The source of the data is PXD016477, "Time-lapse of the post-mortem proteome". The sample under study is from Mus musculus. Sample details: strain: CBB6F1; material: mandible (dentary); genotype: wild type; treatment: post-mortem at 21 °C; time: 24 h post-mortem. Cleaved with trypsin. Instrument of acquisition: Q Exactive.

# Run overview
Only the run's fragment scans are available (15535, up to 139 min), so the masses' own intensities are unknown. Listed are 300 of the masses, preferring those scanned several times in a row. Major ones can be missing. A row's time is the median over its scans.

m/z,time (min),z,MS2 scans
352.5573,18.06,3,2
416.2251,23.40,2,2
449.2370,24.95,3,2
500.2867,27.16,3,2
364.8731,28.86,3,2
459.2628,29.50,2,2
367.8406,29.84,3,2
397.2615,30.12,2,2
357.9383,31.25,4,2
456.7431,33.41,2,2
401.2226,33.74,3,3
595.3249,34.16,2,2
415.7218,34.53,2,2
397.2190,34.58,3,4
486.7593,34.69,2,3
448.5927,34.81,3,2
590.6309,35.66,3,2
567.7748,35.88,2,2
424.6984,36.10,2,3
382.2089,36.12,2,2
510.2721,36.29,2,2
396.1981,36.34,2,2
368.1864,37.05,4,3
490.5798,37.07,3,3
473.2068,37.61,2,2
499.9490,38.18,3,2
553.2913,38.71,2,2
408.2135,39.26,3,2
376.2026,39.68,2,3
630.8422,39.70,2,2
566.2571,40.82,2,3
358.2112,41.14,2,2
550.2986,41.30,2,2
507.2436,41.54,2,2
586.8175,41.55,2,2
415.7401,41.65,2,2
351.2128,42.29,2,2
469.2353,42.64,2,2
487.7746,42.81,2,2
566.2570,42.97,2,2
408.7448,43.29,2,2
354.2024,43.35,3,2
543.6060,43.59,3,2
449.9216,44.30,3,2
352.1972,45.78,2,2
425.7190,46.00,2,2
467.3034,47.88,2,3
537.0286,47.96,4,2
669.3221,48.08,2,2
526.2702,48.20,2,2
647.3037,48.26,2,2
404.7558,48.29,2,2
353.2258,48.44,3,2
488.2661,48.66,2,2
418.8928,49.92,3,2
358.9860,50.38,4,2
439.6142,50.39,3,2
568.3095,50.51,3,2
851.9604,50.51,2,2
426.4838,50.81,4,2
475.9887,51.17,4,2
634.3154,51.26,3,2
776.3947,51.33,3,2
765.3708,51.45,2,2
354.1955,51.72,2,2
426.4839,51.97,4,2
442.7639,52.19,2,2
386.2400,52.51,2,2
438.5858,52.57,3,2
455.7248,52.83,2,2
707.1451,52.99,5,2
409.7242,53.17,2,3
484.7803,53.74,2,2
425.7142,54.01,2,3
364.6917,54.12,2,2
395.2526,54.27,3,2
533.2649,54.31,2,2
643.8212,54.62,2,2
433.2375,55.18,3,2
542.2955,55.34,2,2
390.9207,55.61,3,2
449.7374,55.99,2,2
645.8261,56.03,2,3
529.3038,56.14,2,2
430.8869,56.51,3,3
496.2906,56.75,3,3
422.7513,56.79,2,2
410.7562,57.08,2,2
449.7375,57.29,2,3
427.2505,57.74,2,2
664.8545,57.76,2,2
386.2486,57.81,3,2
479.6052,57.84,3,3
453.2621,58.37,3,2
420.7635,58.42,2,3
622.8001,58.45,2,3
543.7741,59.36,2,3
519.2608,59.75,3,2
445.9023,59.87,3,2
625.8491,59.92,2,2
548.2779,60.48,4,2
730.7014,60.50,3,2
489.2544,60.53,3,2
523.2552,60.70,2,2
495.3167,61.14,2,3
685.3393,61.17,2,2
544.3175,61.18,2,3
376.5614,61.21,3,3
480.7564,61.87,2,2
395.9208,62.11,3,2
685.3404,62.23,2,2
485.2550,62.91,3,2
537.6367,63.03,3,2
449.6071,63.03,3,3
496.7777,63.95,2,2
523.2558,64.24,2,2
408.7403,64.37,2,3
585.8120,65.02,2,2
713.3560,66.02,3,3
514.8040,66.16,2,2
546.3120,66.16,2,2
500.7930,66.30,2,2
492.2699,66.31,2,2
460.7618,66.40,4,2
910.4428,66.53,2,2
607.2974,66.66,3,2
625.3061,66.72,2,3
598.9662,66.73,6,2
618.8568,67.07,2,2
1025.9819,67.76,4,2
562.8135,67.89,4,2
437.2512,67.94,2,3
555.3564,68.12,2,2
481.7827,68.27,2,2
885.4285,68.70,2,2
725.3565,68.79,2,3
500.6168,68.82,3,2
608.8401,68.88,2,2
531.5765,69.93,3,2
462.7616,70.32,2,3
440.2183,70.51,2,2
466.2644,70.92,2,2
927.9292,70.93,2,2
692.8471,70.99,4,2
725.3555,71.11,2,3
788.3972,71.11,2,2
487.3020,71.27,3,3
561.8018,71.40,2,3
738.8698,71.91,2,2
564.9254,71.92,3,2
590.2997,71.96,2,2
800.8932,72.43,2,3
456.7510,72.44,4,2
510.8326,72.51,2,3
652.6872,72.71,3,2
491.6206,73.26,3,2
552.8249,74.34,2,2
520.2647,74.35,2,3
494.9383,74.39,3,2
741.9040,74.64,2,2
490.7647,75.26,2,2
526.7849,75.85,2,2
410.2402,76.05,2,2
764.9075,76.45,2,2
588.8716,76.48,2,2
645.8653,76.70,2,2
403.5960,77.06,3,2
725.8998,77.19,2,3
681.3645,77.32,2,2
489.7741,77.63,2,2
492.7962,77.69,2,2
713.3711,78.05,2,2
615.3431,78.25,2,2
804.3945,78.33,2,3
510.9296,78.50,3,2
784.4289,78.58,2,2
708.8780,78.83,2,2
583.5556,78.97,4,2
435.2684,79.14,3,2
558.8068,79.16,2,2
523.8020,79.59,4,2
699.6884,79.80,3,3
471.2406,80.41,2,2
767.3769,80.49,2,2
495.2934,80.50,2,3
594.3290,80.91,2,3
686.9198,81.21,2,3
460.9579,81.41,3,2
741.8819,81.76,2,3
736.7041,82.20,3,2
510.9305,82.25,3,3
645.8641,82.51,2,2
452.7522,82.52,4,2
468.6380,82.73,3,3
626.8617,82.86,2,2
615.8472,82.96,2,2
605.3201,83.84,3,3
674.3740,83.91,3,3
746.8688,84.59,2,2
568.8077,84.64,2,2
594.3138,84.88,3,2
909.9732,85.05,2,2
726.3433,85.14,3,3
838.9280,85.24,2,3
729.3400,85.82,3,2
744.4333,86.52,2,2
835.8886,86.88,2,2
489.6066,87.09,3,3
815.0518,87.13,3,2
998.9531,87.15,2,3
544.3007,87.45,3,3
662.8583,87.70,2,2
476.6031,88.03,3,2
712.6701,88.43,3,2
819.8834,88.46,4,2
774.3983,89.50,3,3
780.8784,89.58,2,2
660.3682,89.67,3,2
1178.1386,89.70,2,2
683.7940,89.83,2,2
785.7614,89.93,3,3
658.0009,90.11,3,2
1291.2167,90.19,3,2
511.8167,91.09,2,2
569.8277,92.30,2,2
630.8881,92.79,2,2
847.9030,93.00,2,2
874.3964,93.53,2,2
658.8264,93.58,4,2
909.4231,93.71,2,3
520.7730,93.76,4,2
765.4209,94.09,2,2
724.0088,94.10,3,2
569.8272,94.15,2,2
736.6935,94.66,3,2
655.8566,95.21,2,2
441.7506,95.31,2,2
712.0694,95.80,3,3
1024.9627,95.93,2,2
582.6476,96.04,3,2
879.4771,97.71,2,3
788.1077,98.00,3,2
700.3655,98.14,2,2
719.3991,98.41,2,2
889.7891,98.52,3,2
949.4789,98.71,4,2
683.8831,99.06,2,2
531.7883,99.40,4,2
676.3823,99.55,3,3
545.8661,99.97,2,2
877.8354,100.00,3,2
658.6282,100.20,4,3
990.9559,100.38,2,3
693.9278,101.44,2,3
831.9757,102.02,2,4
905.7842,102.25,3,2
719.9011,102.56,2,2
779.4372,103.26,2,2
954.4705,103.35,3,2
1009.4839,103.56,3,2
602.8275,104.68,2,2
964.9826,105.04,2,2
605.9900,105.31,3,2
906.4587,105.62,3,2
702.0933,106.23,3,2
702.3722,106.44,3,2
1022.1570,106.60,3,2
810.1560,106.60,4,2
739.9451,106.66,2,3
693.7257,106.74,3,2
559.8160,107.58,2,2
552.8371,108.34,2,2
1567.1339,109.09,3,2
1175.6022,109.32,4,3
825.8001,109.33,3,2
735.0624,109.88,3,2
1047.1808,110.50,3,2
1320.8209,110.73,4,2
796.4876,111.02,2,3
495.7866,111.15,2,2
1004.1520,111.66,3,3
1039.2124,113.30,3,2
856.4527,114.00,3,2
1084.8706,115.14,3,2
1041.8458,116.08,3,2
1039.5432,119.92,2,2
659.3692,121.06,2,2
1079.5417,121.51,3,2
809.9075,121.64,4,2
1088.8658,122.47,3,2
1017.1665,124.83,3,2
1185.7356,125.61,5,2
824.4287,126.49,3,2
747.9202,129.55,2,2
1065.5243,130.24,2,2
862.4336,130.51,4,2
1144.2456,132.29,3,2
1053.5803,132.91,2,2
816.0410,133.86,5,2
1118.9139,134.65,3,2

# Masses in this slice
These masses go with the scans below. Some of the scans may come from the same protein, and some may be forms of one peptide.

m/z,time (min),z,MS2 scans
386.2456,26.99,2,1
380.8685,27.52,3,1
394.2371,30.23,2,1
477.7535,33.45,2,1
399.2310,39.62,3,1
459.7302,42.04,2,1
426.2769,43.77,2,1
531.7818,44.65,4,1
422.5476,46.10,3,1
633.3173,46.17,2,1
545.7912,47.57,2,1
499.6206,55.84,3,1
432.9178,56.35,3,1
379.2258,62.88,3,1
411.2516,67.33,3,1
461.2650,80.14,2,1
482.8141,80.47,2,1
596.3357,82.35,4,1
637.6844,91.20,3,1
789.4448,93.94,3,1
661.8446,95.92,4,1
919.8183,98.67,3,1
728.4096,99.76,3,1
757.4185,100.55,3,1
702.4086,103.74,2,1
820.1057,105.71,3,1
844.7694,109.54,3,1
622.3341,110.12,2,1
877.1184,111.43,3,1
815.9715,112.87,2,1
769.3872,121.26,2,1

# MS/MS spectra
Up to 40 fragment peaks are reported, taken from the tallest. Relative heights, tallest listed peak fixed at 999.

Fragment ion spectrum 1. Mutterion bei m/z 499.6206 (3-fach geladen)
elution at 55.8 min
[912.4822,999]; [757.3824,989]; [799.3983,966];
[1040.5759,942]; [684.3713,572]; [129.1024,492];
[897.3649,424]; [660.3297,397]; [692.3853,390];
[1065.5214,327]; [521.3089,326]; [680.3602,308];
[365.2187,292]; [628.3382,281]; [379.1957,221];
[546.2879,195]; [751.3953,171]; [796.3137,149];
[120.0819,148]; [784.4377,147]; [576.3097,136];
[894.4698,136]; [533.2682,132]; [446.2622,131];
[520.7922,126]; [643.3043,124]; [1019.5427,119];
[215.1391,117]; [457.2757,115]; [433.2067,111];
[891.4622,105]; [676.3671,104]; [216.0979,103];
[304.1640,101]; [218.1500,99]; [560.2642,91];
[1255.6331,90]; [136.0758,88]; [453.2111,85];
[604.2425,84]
Matches:
- IKSQKIDYGVFAK, high
Fragment annotation: {"912.4822": "y8", "799.3983": "y7", "1040.5759": "y9", "684.3713": "y6", "129.1024": "y1-18", "692.3853": "y12^2+", "521.3089": "y5", "365.2187": "y3", "628.3382": "y11^2+", "120.0819": "Imm-F", "576.3097": "y10-17^2+", "894.4698": "y8-18", "520.7922": "y9^2+", "457.2757": "b4", "216.0979": "int SQ", "218.1500": "y2", "136.0758": "Imm-Y"}
Likely also present: ELPNIEER, 2+, precursor 500.26. Ions: y2 304.1640, y3 433.2067, y4 546.2879, y5 660.3297, y6 757.3824

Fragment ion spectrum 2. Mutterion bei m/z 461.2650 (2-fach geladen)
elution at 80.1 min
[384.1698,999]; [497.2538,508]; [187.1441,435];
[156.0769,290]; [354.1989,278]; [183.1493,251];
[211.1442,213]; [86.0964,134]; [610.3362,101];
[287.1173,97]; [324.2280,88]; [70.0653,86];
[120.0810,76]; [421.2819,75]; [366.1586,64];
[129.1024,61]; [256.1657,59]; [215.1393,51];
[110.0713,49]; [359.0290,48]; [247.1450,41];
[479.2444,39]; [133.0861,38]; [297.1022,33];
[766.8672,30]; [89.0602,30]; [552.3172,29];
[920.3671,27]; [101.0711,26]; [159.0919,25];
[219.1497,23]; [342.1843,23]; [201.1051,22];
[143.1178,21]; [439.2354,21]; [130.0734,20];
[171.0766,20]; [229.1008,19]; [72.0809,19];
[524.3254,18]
Matches:
- TIPIIPMH, high
Fragment annotation: {"384.1698": "y3", "497.2538": "y4", "187.1441": "a2", "156.0769": "y1", "354.1989": "y6^2+", "183.1493": "int IP-28", "211.1442": "int IP", "86.0964": "Imm-L/I", "610.3362": "y5", "287.1173": "y2", "324.2280": "int IPI", "70.0653": "Imm-P", "421.2819": "int PIIP", "366.1586": "y3-18", "215.1393": "b2", "110.0713": "Imm-H", "479.2444": "y4-18", "552.3172": "int PIIPM", "342.1843": "int IPM", "201.1051": "int PM-28", "229.1008": "int PM"}

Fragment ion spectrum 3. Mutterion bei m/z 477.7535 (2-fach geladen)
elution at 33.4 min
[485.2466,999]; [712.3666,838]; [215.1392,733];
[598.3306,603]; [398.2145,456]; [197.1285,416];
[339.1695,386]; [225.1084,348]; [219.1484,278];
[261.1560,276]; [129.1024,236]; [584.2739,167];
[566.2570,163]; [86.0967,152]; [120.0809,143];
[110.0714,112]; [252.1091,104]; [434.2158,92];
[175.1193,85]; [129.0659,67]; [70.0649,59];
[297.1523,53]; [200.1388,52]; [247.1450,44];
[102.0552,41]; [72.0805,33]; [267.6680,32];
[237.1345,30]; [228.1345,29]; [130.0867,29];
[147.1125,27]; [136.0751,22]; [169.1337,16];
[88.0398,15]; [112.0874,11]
Matches:
- EINLSHNK, high
Fragment annotation: {"485.2466": "y4", "712.3666": "y6", "215.1392": "a2", "598.3306": "y5", "398.2145": "y3", "339.1695": "b3-18", "261.1560": "y2", "129.1024": "y1-18", "86.0967": "Imm-L/I", "110.0714": "Imm-H", "252.1091": "int HN", "200.1388": "int IN-28", "102.0552": "a1", "228.1345": "int IN", "130.0867": "y1-17", "147.1125": "y1"}

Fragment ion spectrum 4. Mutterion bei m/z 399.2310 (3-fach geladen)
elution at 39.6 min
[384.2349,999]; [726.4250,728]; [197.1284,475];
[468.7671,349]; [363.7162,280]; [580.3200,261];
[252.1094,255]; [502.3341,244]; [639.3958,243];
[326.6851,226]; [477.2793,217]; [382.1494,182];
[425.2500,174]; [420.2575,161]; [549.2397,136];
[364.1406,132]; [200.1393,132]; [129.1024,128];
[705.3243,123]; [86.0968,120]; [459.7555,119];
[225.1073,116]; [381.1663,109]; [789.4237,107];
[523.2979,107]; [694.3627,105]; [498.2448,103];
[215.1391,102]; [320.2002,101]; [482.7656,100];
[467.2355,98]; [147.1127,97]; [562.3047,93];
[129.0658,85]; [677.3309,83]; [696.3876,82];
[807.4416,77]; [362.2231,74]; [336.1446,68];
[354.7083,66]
Compared with scan 3, this peptide measures about 241.18 Da heavier. Recurring here: that scan's y1. Shifted by that mass: scan 3's y2 to 502.3341 (y4 here), y3 to 639.3958 (y5 here), y4 to 726.4250 (y6 here).
Matches:
- EINLSHNKIK, high
Fragment annotation: {"726.4250": "y6", "468.7671": "y8-17^2+", "363.7162": "y6^2+", "502.3341": "y4", "639.3958": "y5", "477.2793": "y8^2+", "420.2575": "y7^2+", "129.1024": "y1-18", "86.0968": "Imm-L/I", "215.1391": "a2", "320.2002": "y5^2+", "467.2355": "int SHNK", "147.1127": "y1", "677.3309": "b6-17", "354.7083": "y6-18^2+"}

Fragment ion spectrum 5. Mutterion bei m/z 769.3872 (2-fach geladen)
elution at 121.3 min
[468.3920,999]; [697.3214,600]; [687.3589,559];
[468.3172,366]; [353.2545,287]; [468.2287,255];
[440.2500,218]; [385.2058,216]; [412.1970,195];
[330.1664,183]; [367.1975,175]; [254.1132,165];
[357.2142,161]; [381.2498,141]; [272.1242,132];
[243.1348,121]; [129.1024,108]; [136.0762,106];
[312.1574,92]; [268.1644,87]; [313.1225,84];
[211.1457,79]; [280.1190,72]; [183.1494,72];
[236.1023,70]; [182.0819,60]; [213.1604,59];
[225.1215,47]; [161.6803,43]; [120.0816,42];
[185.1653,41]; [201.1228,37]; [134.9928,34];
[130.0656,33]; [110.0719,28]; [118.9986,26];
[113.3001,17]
Matches:
- LESMPLGLPSSLMY, medium
Fragment annotation: {"697.3214": "y6", "330.1664": "b3", "254.1132": "int PSS-18", "381.2498": "int PLGL", "272.1242": "int PSS", "243.1348": "b2", "136.0762": "Imm-Y", "312.1574": "b3-18", "268.1644": "int PLG", "313.1225": "y2", "182.0819": "y1", "225.1215": "b2-18"}

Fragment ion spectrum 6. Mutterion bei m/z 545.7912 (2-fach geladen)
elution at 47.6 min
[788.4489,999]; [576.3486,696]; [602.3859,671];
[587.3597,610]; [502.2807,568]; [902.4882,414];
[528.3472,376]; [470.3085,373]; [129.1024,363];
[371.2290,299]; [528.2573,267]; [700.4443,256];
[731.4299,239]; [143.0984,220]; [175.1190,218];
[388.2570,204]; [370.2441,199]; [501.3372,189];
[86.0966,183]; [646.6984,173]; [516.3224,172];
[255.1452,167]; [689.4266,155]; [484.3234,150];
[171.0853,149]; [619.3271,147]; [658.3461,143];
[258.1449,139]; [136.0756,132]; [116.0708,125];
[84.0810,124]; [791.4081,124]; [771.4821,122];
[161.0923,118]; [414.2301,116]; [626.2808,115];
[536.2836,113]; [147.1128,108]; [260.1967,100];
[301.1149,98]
Matches:
- STNGETIQLK, high
Fragment annotation: {"788.4489": "y7", "602.3859": "y5", "502.2807": "y9^2+", "902.4882": "y8", "129.1024": "y1-18", "371.2290": "y3-17", "731.4299": "y6", "388.2570": "y3", "370.2441": "y3-18", "501.3372": "y4", "86.0966": "Imm-L/I", "84.0810": "Imm-K-17", "161.0923": "a2", "147.1128": "y1", "260.1967": "y2", "301.1149": "int NGE"}

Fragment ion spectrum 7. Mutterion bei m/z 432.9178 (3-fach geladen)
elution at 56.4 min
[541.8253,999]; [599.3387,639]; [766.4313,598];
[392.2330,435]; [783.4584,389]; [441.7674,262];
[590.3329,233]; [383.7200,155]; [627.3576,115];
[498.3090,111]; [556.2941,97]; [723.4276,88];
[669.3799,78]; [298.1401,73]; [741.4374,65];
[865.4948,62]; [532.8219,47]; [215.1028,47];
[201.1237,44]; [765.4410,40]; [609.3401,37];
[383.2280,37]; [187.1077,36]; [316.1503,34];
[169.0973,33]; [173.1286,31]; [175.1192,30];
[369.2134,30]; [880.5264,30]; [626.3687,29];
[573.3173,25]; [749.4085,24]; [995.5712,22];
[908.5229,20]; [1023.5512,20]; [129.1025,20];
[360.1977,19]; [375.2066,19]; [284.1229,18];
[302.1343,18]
Matches:
- VDSLVPIGRGQR, high
Fragment annotation: {"541.8253": "y10^2+", "599.3387": "y11^2+", "766.4313": "y7-17", "392.2330": "y7^2+", "783.4584": "y7", "441.7674": "y8^2+", "590.3329": "y11-18^2+", "383.7200": "y7-17^2+", "498.3090": "y9^2+", "556.2941": "y5-17", "669.3799": "y6-17", "298.1401": "int DSL-18", "865.4948": "y8-17", "532.8219": "y10-18^2+", "215.1028": "b2", "201.1237": "int SL", "187.1077": "a2", "316.1503": "int DSL", "173.1286": "int SL-28", "175.1192": "y1", "573.3173": "y5", "360.1977": "y3", "284.1229": "b3-18", "302.1343": "b3"}

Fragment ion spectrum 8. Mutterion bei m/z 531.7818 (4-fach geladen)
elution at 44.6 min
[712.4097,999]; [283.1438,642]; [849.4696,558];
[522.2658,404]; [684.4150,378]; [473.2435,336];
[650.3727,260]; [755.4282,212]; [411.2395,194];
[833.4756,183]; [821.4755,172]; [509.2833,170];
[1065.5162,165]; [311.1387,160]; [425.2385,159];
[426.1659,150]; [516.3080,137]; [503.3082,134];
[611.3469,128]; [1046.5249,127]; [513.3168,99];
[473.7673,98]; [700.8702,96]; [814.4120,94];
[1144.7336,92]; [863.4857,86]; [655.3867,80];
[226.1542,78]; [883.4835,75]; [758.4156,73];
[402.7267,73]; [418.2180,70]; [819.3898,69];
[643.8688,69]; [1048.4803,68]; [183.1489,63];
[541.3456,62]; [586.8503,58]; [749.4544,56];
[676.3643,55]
Matches:
- SRLLANGHPILNNNHPKND, high
Fragment annotation: {"712.4097": "b7", "849.4696": "b8", "684.4150": "a7", "473.2435": "y4", "821.4755": "a8", "1065.5162": "y9", "425.2385": "b8^2+", "473.7673": "b9^2+", "655.3867": "b6", "819.3898": "y15-17^2+", "643.8688": "b12^2+", "1048.4803": "y9-17", "541.3456": "b5", "586.8503": "b11^2+"}

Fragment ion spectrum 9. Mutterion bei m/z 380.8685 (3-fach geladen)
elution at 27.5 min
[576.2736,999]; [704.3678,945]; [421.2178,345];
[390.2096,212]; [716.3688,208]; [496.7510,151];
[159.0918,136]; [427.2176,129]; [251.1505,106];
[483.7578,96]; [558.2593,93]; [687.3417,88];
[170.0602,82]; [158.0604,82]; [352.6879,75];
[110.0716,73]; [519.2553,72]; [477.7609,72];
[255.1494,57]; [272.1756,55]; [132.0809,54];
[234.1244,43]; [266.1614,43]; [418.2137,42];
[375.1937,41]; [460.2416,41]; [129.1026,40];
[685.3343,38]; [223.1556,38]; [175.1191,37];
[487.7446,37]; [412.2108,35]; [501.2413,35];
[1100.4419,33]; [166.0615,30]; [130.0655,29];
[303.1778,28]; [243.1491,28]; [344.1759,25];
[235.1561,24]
Matches:
- WLHKGESQR, high
Fragment annotation: {"576.2736": "y5", "704.3678": "y6", "421.2178": "y7^2+", "390.2096": "y3", "159.0918": "Imm-W", "251.1505": "int LH", "558.2593": "y5-18", "687.3417": "y6-17", "352.6879": "y6^2+", "110.0716": "Imm-H", "519.2553": "y4", "477.7609": "y8^2+", "272.1756": "a2", "266.1614": "int HK", "375.1937": "precursor-17^3+", "223.1556": "int LH-28", "175.1191": "y1", "412.2108": "y7-18^2+", "501.2413": "y4-18", "303.1778": "y2", "344.1759": "y6-17^2+"}

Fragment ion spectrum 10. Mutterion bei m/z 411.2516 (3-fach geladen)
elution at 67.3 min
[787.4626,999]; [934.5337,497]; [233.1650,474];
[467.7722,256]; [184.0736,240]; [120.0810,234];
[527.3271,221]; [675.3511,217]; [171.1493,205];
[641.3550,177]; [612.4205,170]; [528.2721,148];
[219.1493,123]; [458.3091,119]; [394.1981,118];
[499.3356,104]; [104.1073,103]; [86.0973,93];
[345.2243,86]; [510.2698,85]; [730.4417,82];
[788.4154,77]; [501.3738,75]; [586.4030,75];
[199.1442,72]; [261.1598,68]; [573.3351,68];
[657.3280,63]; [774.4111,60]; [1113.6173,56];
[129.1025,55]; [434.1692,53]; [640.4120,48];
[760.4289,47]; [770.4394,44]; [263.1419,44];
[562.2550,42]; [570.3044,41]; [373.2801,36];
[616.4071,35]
Matches:
- VVVFGNDKLIK, high
Fragment annotation: {"787.4626": "y7", "934.5337": "y8", "467.7722": "y8^2+", "120.0810": "Imm-F", "171.1493": "a2", "86.0973": "Imm-L/I", "730.4417": "y6", "501.3738": "y4", "199.1442": "b2", "129.1025": "y1-18", "434.1692": "int FGND", "770.4394": "y7-17", "373.2801": "y3", "616.4071": "y5"}

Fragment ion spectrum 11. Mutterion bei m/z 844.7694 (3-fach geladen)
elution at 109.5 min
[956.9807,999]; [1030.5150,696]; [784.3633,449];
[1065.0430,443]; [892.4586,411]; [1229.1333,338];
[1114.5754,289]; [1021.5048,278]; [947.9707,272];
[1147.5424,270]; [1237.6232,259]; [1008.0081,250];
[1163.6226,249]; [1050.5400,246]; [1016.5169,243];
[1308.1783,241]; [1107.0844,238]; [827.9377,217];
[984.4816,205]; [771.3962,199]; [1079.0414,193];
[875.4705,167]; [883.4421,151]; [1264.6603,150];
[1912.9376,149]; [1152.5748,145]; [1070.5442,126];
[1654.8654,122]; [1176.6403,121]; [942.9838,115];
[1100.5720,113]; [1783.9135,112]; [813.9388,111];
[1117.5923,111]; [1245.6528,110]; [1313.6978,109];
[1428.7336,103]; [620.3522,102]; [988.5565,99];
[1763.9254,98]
Matches:
- LSNLQQLHLEHNNLEEFPFPL, fairly high
Fragment annotation: {"956.9807": "b16^2+", "1030.5150": "b17^2+", "892.4586": "b15^2+", "1021.5048": "b17-18^2+", "947.9707": "b16-18^2+", "827.9377": "b14^2+", "771.3962": "b13^2+", "1079.0414": "b18^2+", "1912.9376": "b16", "1152.5748": "b19^2+", "1654.8654": "b14", "1176.6403": "b10", "1100.5720": "y18-18^2+", "1783.9135": "b15", "1313.6978": "b11"}

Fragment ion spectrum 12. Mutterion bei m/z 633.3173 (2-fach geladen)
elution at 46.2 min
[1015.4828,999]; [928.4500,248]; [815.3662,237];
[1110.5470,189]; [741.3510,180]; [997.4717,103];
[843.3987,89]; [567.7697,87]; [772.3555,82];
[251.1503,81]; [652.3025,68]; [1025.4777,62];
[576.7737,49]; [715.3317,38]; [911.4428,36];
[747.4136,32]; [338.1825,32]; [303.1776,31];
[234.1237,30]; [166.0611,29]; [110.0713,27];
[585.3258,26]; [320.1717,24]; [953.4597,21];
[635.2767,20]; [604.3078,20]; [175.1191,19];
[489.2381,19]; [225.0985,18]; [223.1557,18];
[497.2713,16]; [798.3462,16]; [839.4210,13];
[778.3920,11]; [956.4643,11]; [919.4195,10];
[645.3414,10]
Matches:
- IHSIYYGEQR, high
Fragment annotation: {"1015.4828": "y8", "928.4500": "y7", "815.3662": "y6", "997.4717": "y8-18", "567.7697": "y9-18^2+", "251.1503": "b2", "652.3025": "y5", "576.7737": "y9^2+", "338.1825": "b3", "303.1776": "y2", "110.0713": "Imm-H", "320.1717": "b3-18", "635.2767": "y5-17", "175.1191": "y1", "489.2381": "y4", "225.0985": "int HS", "223.1557": "a2", "798.3462": "y6-17"}

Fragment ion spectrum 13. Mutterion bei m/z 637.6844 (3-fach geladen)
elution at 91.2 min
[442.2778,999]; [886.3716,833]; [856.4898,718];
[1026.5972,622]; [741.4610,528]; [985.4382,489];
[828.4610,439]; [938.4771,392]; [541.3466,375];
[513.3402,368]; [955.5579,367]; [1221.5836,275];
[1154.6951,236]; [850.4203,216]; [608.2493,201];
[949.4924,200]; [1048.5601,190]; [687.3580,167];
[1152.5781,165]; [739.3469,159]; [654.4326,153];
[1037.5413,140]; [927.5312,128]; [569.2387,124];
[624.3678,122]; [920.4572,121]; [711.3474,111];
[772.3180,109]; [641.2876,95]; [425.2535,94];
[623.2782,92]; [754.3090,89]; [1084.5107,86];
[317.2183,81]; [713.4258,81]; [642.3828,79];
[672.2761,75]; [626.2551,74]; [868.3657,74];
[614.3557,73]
Matches:
- EPMQTGIKAVDSLVPIGR, fairly high
- EPMQTGLKAVDSLVPIGR, very low
Fragment annotation for the first candidate: {"442.2778": "y4", "856.4898": "y8", "1026.5972": "y10", "741.4610": "y7", "938.4771": "b9-18", "541.3466": "y5", "955.5579": "y9", "1154.6951": "y11", "1152.5781": "b11-18", "739.3469": "b7-18", "654.4326": "y6", "1037.5413": "b10-18", "569.2387": "b5-18", "425.2535": "y4-17", "713.4258": "y14^2+", "626.2551": "b6-18"}
Likely also present: DVTHSTMNVVWEPVLGK, 3+, precursor 637.99. Ions: y3 317.2183, y5 513.3402, b6 641.2876, y6 642.3828, y7 828.4610, b8 886.3716, y8 927.5312, b9 985.4382, b10 1084.5107

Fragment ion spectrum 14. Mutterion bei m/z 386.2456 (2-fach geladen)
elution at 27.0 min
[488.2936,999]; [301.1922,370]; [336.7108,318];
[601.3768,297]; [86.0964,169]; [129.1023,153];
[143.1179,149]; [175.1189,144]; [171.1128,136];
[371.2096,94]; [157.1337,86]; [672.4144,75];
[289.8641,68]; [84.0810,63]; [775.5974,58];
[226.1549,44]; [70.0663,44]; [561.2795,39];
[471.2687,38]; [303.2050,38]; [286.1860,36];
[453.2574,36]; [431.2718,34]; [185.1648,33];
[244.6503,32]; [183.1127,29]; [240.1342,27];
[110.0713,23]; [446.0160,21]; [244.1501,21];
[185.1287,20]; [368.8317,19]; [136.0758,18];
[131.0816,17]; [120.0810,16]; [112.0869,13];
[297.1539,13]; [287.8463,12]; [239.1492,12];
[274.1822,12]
Matches:
- VAIGQKR, high
Fragment annotation: {"488.2936": "y4", "301.1922": "y5^2+", "336.7108": "y6^2+", "601.3768": "y5", "86.0964": "Imm-L/I", "143.1179": "a2", "175.1189": "y1", "171.1128": "b2", "157.1337": "int AI-28", "672.4144": "y6", "84.0810": "Imm-K-17", "471.2687": "y4-17", "286.1860": "y2-17", "431.2718": "y3", "244.6503": "y4^2+", "185.1287": "int AI", "112.0869": "Imm-R-17"}

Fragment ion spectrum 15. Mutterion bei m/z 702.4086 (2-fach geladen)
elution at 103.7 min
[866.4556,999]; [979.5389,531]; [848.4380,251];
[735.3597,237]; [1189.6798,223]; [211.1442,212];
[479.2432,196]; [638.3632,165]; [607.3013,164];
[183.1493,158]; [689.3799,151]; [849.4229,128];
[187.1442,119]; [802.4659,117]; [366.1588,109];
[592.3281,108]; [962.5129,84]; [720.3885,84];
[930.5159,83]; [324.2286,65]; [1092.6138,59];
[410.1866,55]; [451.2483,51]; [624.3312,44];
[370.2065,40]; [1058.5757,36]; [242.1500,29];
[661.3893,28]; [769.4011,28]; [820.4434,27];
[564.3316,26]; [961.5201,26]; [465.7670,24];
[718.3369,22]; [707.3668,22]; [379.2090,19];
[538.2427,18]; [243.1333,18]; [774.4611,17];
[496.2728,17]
Compared with scan 2, this peptide measures about 482.29 Da heavier. Shifted by that mass: scan 2's y1 to 638.3632 (y5 here), y2 to 769.4011 (y6 here), y3 to 866.4556 (y7 here), y4 to 979.5389 (y8 here), y5 to 1092.6138 (y9 here).
Matches:
- TIPIIPMHIQQL, high
Fragment annotation: {"866.4556": "y7", "979.5389": "y8", "735.3597": "int PMHIQQ", "1189.6798": "y10", "211.1442": "int IP", "479.2432": "int IPMH", "638.3632": "y5", "607.3013": "int PMHIQ", "183.1493": "int IP-28", "689.3799": "int PIIPMH", "849.4229": "y7-17", "187.1442": "a2", "366.1588": "int PMH", "962.5129": "y8-17", "324.2286": "int IPI", "1092.6138": "y9", "370.2065": "y3-18", "242.1500": "y2-18", "769.4011": "y6", "379.2090": "int HIQ", "243.1333": "y2-17"}

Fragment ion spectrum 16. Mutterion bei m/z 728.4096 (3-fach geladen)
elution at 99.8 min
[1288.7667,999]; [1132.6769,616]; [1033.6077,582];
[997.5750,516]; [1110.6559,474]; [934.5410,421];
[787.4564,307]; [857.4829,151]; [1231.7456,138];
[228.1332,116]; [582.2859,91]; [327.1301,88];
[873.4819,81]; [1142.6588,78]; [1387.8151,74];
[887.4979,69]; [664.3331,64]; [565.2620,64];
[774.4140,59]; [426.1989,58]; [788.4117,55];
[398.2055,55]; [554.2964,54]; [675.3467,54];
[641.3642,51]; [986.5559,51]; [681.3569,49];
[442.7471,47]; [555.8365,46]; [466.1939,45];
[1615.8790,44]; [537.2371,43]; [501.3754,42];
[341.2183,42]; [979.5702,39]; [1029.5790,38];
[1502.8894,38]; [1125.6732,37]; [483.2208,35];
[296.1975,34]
Compared with scan 10, the neutral mass is about 951.47 Da heavier. Recurring here: that scan's y4, y7 and y8.
Matches:
- LNLEPDNVGVVVFGNDKLIK, high
Fragment annotation: {"1288.7667": "y12", "1132.6769": "y10", "1033.6077": "y9", "934.5410": "y8", "787.4564": "y7", "857.4829": "y16^2+", "1231.7456": "y11", "228.1332": "b2", "582.2859": "int PDNVGV", "327.1301": "int PDN", "1387.8151": "y13", "664.3331": "b6-18", "426.1989": "int PDNV", "501.3754": "y4", "341.2183": "b3", "483.2208": "int PDNVG"}

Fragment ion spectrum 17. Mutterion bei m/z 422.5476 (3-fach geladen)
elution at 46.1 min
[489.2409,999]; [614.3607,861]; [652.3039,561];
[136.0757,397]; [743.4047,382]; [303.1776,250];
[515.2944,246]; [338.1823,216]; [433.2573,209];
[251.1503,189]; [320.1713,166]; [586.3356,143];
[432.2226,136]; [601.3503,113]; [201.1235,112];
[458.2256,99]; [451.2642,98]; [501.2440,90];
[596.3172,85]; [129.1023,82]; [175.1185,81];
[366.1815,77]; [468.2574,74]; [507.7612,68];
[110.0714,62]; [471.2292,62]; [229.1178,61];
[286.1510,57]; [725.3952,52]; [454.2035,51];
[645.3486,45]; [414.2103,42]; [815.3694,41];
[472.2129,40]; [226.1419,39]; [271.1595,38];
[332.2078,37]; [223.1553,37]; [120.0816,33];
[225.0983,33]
Same neutral mass as scan 12, at another charge and at about the same time. Recurring here: that scan's b2, b3, y1, y2, y4, y5 and y6.
Matches:
- IHSIYYGEQR, high
Fragment annotation: {"489.2409": "y4", "652.3039": "y5", "136.0757": "Imm-Y", "303.1776": "y2", "338.1823": "b3", "433.2573": "b4-18", "251.1503": "b2", "320.1713": "b3-18", "432.2226": "y3", "201.1235": "int SI", "451.2642": "b4", "501.2440": "int HSIY", "596.3172": "b5-18", "175.1185": "y1", "110.0714": "Imm-H", "471.2292": "y4-18", "286.1510": "y2-17", "414.2103": "y3-18", "815.3694": "y6", "472.2129": "y4-17", "223.1553": "a2", "225.0983": "int HS"}

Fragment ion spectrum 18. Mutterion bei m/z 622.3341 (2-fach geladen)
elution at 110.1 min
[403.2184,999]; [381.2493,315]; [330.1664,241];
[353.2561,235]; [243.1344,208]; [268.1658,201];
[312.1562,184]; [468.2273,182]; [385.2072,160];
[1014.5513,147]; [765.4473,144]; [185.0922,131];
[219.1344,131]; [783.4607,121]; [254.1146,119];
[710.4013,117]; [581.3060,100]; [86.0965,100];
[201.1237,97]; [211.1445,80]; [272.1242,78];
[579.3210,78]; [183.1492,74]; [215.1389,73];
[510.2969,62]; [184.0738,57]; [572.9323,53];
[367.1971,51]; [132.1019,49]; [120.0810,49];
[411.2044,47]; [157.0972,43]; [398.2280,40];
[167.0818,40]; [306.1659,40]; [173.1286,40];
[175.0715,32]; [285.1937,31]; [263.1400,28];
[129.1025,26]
Matches:
- LESMPLGLPSSL, high
Fragment annotation: {"403.2184": "y4", "381.2493": "int PLGL", "330.1664": "b3", "243.1344": "b2", "268.1658": "int PLG", "312.1562": "b3-18", "385.2072": "y4-18", "765.4473": "y8-18", "185.0922": "int PS", "219.1344": "y2", "783.4607": "y8", "254.1146": "int PSS-18", "86.0965": "Imm-L/I", "201.1237": "y2-18", "211.1445": "int PL", "272.1242": "int PSS", "183.1492": "int PL-28", "215.1389": "a2", "132.1019": "y1", "157.0972": "int PS-28", "167.0818": "int PS-18", "306.1659": "y3", "175.0715": "int SS"}

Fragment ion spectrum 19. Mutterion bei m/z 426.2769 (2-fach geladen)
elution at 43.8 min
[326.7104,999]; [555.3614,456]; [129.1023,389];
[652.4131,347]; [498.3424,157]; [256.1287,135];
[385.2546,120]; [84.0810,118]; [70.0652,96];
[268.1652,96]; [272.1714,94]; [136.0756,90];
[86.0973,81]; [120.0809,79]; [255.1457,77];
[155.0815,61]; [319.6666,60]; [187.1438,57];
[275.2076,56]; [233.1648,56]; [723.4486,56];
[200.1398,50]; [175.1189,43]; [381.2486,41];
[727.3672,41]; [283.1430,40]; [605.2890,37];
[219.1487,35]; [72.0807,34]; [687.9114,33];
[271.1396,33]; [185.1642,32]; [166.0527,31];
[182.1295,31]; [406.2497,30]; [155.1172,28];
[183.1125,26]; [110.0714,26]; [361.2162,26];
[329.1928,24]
Matches:
- KAPGIIPR, high
Fragment annotation: {"326.7104": "y6^2+", "555.3614": "y5", "652.4131": "y6", "498.3424": "y4", "385.2546": "y3", "84.0810": "Imm-K-17", "70.0652": "Imm-P", "268.1652": "int PGI", "272.1714": "y2", "86.0973": "Imm-L/I", "255.1457": "y2-17", "155.0815": "int PG", "723.4486": "y7", "200.1398": "b2", "175.1189": "y1", "381.2486": "int PGII", "182.1295": "b2-18", "183.1125": "b2-17"}

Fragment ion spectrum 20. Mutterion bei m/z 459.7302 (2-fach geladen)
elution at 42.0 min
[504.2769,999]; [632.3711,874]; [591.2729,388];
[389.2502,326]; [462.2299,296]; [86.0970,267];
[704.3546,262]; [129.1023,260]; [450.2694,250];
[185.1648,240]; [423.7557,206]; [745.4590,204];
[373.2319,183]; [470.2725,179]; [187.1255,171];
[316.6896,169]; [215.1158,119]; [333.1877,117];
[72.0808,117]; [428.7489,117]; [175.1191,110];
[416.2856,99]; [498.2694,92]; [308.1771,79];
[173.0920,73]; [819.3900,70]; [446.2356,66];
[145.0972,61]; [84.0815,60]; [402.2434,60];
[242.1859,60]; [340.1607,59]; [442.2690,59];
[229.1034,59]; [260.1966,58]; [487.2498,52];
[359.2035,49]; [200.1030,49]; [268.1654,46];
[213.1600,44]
Matches:
- VDLEETGR, high
Fragment annotation: {"591.2729": "y5", "462.2299": "y4", "86.0970": "Imm-L/I", "704.3546": "y6", "215.1158": "y2-17", "333.1877": "y3", "72.0808": "Imm-V", "175.1191": "y1", "819.3900": "y7"}

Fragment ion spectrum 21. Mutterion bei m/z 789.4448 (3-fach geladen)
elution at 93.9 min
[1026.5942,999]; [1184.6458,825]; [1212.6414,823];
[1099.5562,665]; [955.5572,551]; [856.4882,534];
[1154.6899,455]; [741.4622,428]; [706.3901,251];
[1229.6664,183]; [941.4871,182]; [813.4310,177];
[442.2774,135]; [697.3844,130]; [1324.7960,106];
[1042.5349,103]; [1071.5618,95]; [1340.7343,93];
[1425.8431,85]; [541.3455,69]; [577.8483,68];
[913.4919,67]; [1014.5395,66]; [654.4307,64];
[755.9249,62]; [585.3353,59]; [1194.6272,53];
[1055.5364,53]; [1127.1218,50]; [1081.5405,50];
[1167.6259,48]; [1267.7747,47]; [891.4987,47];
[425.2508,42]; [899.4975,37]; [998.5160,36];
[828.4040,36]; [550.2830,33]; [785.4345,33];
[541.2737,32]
Compared with scan 13, this peptide measures about 455.28 Da heavier. Shared peaks include scan 13's y4, y5, y6, y7, y8, y9, y10 and y11.
Matches:
- ISVREPMQTGIKAVDSLVPIGR, high
Fragment annotation: {"1026.5942": "y10", "1184.6458": "a11", "1212.6414": "b11", "1099.5562": "b10", "955.5572": "y9", "856.4882": "y8", "1154.6899": "y11", "741.4622": "y7", "706.3901": "b13^2+", "941.4871": "b8", "813.4310": "b7", "442.2774": "y4", "697.3844": "b13-18^2+", "1324.7960": "y13", "1042.5349": "b9", "1071.5618": "a10", "1340.7343": "b12", "1425.8431": "y14", "541.3455": "y5", "577.8483": "y11^2+", "913.4919": "b17^2+", "1014.5395": "a9", "654.4307": "y6", "755.9249": "b14^2+", "585.3353": "b5", "1194.6272": "b11-18", "1127.1218": "y21^2+", "1081.5405": "b10-18", "1267.7747": "y12", "891.4987": "y17^2+", "425.2508": "y4-17", "550.2830": "b10^2+", "785.4345": "a7", "541.2737": "b10-18^2+"}

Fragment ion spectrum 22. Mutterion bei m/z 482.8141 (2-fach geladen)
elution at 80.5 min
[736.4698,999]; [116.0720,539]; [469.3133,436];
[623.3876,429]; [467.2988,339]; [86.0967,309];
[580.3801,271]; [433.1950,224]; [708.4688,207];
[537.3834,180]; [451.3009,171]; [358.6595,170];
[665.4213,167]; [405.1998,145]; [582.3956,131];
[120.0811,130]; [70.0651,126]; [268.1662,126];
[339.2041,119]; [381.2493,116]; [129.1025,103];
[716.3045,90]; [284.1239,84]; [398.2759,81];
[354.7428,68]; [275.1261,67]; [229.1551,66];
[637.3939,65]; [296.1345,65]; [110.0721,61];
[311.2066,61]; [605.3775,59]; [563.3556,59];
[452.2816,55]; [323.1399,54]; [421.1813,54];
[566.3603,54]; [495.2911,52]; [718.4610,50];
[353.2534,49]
Matches:
- VGLKAPGIIP, high
Fragment annotation: {"736.4698": "b8", "116.0720": "y1", "469.3133": "b5", "623.3876": "b7", "86.0967": "Imm-L/I", "451.3009": "b5-18", "70.0651": "Imm-P", "268.1662": "int PGI", "339.2041": "int APGI", "381.2493": "b4-17", "129.1025": "a2", "398.2759": "b4", "229.1551": "y2", "605.3775": "b7-18", "452.2816": "b5-17", "566.3603": "b6", "718.4610": "b8-18"}

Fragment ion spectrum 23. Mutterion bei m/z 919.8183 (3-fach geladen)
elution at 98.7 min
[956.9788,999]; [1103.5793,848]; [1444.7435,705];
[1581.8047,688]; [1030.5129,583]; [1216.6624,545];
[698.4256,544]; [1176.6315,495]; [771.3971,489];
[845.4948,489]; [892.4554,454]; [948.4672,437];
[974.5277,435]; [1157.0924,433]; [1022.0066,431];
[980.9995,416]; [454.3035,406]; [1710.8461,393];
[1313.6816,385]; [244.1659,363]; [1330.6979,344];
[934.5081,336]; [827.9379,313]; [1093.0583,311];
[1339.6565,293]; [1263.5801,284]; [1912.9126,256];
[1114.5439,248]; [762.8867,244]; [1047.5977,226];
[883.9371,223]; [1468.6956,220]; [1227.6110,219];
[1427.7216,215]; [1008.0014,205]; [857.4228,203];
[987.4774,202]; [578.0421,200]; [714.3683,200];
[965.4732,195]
Relative to scan 11, the neutral mass is about 225.15 Da heavier. Recurring here: that scan's b10, b11, b13^2+, b14^2+, b15^2+, b16^2+ and b17^2+.
Matches:
- LSNLQQLHLEHNNLEEFPFPLPK, high
Fragment annotation: {"956.9788": "b16^2+", "1103.5793": "y9", "1444.7435": "y12", "1581.8047": "y13", "1030.5129": "b17^2+", "1216.6624": "y10", "698.4256": "y6", "1176.6315": "b10", "771.3971": "b13^2+", "845.4948": "y7", "892.4554": "b15^2+", "948.4672": "b16-17^2+", "974.5277": "y8", "1157.0924": "y19-17^2+", "1022.0066": "b17-17^2+", "980.9995": "y16^2+", "454.3035": "y4", "1710.8461": "y14", "1313.6816": "b11", "244.1659": "y2", "1330.6979": "y11", "934.5081": "b8", "827.9379": "b14^2+", "1093.0583": "y18-17^2+", "762.8867": "b13-17^2+", "1047.5977": "b9", "883.9371": "b15-17^2+", "1427.7216": "b12", "714.3683": "b12^2+"}

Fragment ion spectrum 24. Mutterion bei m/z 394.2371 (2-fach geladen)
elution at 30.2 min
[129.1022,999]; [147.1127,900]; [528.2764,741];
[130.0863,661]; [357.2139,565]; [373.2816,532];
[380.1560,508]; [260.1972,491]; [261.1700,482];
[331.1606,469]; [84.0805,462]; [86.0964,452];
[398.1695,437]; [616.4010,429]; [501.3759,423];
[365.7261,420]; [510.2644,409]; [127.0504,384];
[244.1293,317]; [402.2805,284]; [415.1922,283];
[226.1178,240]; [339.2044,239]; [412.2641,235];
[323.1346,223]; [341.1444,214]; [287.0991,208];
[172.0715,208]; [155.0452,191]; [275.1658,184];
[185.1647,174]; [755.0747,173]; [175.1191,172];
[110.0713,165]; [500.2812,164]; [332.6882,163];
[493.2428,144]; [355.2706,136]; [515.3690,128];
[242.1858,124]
Compared with scan 10, this peptide measures about 444.27 Da lighter. Shared peaks include scan 10's y3, y4 and y5.
Matches:
- GNDKLIK, high
Fragment annotation: {"129.1022": "y1-18", "147.1127": "y1", "528.2764": "b5", "130.0863": "y1-17", "357.2139": "y6-17^2+", "373.2816": "y3", "260.1972": "y2", "84.0805": "Imm-K-17", "86.0964": "Imm-L/I", "398.1695": "b4-17", "616.4010": "y5", "501.3759": "y4", "365.7261": "y6^2+", "510.2644": "b5-18", "244.1293": "int DK", "415.1922": "b4", "287.0991": "b3", "172.0715": "b2", "155.0452": "b2-17", "500.2812": "a5", "355.2706": "y3-18", "242.1858": "y2-18"}

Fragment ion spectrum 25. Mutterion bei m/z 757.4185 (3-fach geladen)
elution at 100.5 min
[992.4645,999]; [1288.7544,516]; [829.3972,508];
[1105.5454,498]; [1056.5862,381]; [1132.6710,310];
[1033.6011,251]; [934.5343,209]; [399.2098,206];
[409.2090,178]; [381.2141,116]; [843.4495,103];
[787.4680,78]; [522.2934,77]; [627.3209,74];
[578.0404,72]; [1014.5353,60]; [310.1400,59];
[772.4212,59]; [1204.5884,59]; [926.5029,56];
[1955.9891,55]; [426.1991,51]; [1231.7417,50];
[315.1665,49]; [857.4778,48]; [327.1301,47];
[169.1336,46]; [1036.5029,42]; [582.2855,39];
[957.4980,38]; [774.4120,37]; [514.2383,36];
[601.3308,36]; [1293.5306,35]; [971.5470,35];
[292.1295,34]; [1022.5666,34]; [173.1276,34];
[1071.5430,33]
Against scan 16, the neutral mass is about 87.03 Da heavier. The peaks in common include that scan's y7, y8, y9, y10, y11, y12 and y16^2+. Moved by the same mass: scan 16's b2 to 315.1665 (b3 here).
Matches:
- SLNLEPDNVGVVVFGNDKLIK, fairly high
Fragment annotation: {"1288.7544": "y12", "1132.6710": "y10", "1033.6011": "y9", "934.5343": "y8", "787.4680": "y7", "426.1991": "int PDNV", "1231.7417": "y11", "315.1665": "b3", "857.4778": "y16^2+", "327.1301": "int PDN", "582.2855": "int PDNVGV", "173.1276": "a2"}

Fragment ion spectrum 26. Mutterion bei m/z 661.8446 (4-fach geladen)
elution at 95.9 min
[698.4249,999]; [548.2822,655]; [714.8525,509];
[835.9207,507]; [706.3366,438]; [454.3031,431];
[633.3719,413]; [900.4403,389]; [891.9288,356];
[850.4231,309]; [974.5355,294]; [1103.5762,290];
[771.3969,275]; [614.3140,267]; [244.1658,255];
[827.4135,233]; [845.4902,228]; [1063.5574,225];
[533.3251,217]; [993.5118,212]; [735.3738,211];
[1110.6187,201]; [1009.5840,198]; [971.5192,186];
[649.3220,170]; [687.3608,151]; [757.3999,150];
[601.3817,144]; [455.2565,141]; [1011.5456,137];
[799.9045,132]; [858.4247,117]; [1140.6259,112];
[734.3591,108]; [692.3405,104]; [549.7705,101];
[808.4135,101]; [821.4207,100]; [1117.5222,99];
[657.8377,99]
Compared with scan 23, the neutral mass is about 113.08 Da lighter. The peaks in common include that scan's y2, y4, y6, y7, y8 and y9. Shifted by that mass, divided by the ion's charge: scan 23's b8 to 821.4207 (b7 here), b10 to 1063.5574 (b9 here), b12^2+ to 657.8377 (b11^2+ here), b13^2+ to 714.8525 (b12^2+ here), b14^2+ to 771.3969 (b13^2+ here).
Matches:
- SNLQQLHLEHNNLEEFPFPLPK, high
Fragment annotation: {"698.4249": "y6", "714.8525": "b12^2+", "835.9207": "b14^2+", "706.3366": "b12-17^2+", "454.3031": "y4", "900.4403": "b15^2+", "891.9288": "b15-17^2+", "974.5355": "y8", "1103.5762": "y9", "771.3969": "b13^2+", "244.1658": "y2", "827.4135": "b14-17^2+", "845.4902": "y7", "1063.5574": "b9", "649.3220": "b11-17^2+", "821.4207": "b7", "657.8377": "b11^2+"}

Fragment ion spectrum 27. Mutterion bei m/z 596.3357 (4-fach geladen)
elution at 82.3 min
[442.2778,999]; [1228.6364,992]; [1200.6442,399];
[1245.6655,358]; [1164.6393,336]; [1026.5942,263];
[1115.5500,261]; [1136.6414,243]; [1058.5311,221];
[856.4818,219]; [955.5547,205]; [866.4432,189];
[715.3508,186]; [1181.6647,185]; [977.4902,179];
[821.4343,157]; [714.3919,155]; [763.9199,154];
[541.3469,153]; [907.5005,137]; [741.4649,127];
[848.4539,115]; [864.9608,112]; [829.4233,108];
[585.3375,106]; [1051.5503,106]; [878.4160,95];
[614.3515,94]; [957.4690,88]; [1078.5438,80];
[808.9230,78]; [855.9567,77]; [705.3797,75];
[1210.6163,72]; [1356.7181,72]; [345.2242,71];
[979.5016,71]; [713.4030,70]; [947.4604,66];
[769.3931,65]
Compared with scan 21, the neutral mass is about 16.00 Da heavier. Recurring here: scan 21's b5, y4, y5, y7, y8, y9 and y10. Shifted by that mass: that scan's b7 to 829.4233, b8 to 957.4690, b9 to 1058.5311, b10 to 1115.5500, b11 to 1228.6364.
Matches:
- ISVREPM(+15.99)QTGIKAVDSLVPIGR, high
Fragment annotation: {"442.2778": "y4", "1228.6364": "b11", "1200.6442": "a11", "1164.6393": "b11-64", "1026.5942": "y10", "1115.5500": "b10", "1058.5311": "b9", "856.4818": "y8", "955.5547": "y9", "821.4343": "b15^2+", "714.3919": "b13^2+", "763.9199": "b14^2+", "541.3469": "y5", "741.4649": "y7", "864.9608": "b16^2+", "829.4233": "b7", "585.3375": "b5", "1051.5503": "b10-64", "957.4690": "b8", "855.9567": "b16-18^2+", "705.3797": "b13-18^2+", "1210.6163": "b11-18", "1356.7181": "b12", "345.2242": "y3"}

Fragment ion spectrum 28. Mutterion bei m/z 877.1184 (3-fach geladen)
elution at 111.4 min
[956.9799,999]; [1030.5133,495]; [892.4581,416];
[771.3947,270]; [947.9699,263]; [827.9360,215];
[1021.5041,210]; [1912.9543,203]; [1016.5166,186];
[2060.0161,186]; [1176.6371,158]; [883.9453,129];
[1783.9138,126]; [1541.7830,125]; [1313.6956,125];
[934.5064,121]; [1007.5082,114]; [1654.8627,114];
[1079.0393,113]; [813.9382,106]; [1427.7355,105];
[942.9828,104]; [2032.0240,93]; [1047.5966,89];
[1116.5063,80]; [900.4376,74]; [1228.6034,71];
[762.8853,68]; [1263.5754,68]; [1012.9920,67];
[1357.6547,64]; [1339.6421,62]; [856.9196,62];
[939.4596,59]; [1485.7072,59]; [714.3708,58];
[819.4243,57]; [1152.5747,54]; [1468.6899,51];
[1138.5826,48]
Compared with scan 11, the neutral mass is about 97.05 Da heavier. The peaks in common include scan 11's b14^2+, b15, b15^2+, b16, b16^2+, b17^2+, b18^2+ and b19^2+.
Matches:
- LSNLQQLHLEHNNLEEFPFPLP, high
Fragment annotation: {"956.9799": "b16^2+", "1030.5133": "b17^2+", "892.4581": "b15^2+", "771.3947": "b13^2+", "947.9699": "b16-18^2+", "827.9360": "b14^2+", "1021.5041": "b17-18^2+", "1912.9543": "b16", "2060.0161": "b17", "1176.6371": "b10", "883.9453": "b15-17^2+", "1783.9138": "b15", "1541.7830": "b13", "1313.6956": "b11", "934.5064": "b8", "1654.8627": "b14", "1079.0393": "b18^2+", "1427.7355": "b12", "2032.0240": "a17", "1047.5966": "b9", "762.8853": "b13-17^2+", "714.3708": "b12^2+", "819.4243": "b14-17^2+", "1152.5747": "b19^2+"}

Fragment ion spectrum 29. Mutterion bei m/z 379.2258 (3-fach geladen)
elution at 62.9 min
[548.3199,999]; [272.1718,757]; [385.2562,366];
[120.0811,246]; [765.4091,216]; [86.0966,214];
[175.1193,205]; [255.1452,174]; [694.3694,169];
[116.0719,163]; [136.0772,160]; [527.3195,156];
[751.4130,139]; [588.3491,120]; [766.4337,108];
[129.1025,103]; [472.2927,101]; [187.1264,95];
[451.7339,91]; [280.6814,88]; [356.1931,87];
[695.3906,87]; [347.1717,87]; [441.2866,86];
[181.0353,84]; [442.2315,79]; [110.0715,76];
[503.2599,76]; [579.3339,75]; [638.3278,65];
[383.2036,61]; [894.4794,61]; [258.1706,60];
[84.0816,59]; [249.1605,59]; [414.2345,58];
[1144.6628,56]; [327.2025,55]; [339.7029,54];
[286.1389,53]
Matches:
- LKQAFYIPR, high
Fragment annotation: {"548.3199": "y4", "272.1718": "y2", "385.2562": "y3", "120.0811": "Imm-F", "86.0966": "Imm-L/I", "175.1193": "y1", "255.1452": "y2-17", "136.0772": "Imm-Y", "751.4130": "b6", "588.3491": "b5", "766.4337": "y6", "695.3906": "y5", "347.1717": "int QAF", "441.2866": "b4", "894.4794": "y7", "84.0816": "Imm-K-17"}

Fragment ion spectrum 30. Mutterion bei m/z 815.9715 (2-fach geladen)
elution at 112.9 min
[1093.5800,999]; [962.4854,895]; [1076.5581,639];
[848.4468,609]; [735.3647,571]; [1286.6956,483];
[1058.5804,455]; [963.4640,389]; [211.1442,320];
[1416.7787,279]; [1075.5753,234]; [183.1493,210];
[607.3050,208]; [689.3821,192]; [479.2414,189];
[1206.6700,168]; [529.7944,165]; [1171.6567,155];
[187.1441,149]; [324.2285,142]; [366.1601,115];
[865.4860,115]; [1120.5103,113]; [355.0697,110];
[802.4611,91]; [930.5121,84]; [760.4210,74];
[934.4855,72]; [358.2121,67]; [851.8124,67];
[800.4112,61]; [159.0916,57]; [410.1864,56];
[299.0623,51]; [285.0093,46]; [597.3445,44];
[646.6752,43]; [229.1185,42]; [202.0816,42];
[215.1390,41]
Compared with scan 15, this peptide measures about 227.13 Da heavier. Shifted by that mass: scan 15's y5 to 865.4860 (y7 here), y7 to 1093.5800 (y9 here), y8 to 1206.6700 (y10 here).
Matches:
- TIPIIPMHIQQLNL, medium
Fragment annotation: {"1093.5800": "y9", "1076.5581": "y9-17", "607.3050": "int PMHIQ", "689.3821": "int PIIPMH", "479.2414": "int IPMH", "1206.6700": "y10", "187.1441": "a2", "324.2285": "int IPI", "366.1601": "int PMH", "865.4860": "y7", "229.1185": "y2-17", "215.1390": "b2"}

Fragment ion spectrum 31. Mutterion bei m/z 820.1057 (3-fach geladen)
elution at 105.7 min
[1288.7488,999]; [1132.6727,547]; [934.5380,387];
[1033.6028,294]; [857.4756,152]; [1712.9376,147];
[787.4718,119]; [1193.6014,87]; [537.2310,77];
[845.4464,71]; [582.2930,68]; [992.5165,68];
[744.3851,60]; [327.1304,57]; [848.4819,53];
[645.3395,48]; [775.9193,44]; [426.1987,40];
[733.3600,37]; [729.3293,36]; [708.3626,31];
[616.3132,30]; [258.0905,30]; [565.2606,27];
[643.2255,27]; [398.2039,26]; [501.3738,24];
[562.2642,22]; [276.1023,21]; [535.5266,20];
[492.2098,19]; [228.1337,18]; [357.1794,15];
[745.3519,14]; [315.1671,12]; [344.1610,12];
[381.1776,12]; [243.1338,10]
Relative to scan 25, the neutral mass is about 188.06 Da heavier. The peaks in common include that scan's y7, y8, y9, y10, y12 and y16^2+.
Matches:
- GMSLNLEPDNVGVVVFGNDKLIK, fairly high
Fragment annotation: {"1288.7488": "y12", "1132.6727": "y10", "934.5380": "y8", "1033.6028": "y9", "857.4756": "y16^2+", "787.4718": "y7", "327.1304": "int PDN", "848.4819": "y16-18^2+", "426.1987": "int PDNV", "616.3132": "b6", "258.0905": "b3-18", "501.3738": "y4", "276.1023": "b3", "228.1337": "int LN", "357.1794": "int NLE", "745.3519": "b7", "315.1671": "int SLN", "243.1338": "int LE"}

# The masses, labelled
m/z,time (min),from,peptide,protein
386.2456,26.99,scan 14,VAIGQKR,Atp5f1a
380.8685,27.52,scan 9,WLHKGESQR,Cox5b
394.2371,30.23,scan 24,GNDKLIK,Atp5f1a
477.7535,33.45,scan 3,EINLSHNK,Omd
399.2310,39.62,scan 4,EINLSHNKIK,Omd
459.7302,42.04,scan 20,VDLEETGR,Atp5f1a
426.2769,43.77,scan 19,KAPGIIPR,Atp5f1a
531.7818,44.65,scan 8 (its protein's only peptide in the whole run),SRLLANGHPILNNNHPKND,Cers2 (rests on one peptide)
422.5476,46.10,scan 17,IHSIYYGEQR,Omd
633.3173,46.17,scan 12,IHSIYYGEQR,Omd
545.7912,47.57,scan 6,STNGETIQLK,Omd
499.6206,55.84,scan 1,IKSQKIDYGVFAK,Omd
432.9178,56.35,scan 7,VDSLVPIGRGQR,Atp5f1a
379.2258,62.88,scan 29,LKQAFYIPR,Omd
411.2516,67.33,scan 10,VVVFGNDKLIK,Atp5f1a
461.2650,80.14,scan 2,TIPIIPMH,Omd
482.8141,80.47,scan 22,VGLKAPGIIP,Atp5f1a
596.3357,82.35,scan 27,ISVREPM(+15.99)QTGIKAVDSLVPIGR,Atp5f1a
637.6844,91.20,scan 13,EPMQTGIKAVDSLVPIGR,Atp5f1a
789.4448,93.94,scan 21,ISVREPMQTGIKAVDSLVPIGR,Atp5f1a
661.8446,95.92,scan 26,SNLQQLHLEHNNLEEFPFPLPK,Omd
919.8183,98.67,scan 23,LSNLQQLHLEHNNLEEFPFPLPK,Omd
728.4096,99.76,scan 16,LNLEPDNVGVVVFGNDKLIK,Atp5f1a
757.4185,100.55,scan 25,SLNLEPDNVGVVVFGNDKLIK,Atp5f1a
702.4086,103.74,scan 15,TIPIIPMHIQQL,Omd
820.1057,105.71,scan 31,GMSLNLEPDNVGVVVFGNDKLIK,Atp5f1a
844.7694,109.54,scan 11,LSNLQQLHLEHNNLEEFPFPL,Omd
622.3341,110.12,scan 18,LESMPLGLPSSL,Omd
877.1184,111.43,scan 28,LSNLQQLHLEHNNLEEFPFPLP,Omd
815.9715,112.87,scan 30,TIPIIPMHIQQLNL (uncertain),"Omd, if the peptide is right"
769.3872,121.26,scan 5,LESMPLGLPSSLMY (uncertain),"Omd, if the peptide is right"

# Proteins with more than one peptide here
- Scans 1, 2, 3, 4, 6, 11, 12, 15, 17, 18, 23, 26, 28 and 29: 13 peptides of Osteomodulin (Omd, O35103). These scans cover residues 85-96, 119-162, 224-235, 292-300 and 357-376 of its 423 residues. Scans 5 and 30 may belong here too.
- Scans 7, 10, 13, 14, 16, 19, 20, 21, 22, 24, 25, 27 and 31: 12 peptides of ATP synthase F(1) complex subunit alpha, mitochondrial (Atp5f1a, Q03265). These scans cover residues 66-73, 104-126, 172-207 and 247-253 of its 553 residues.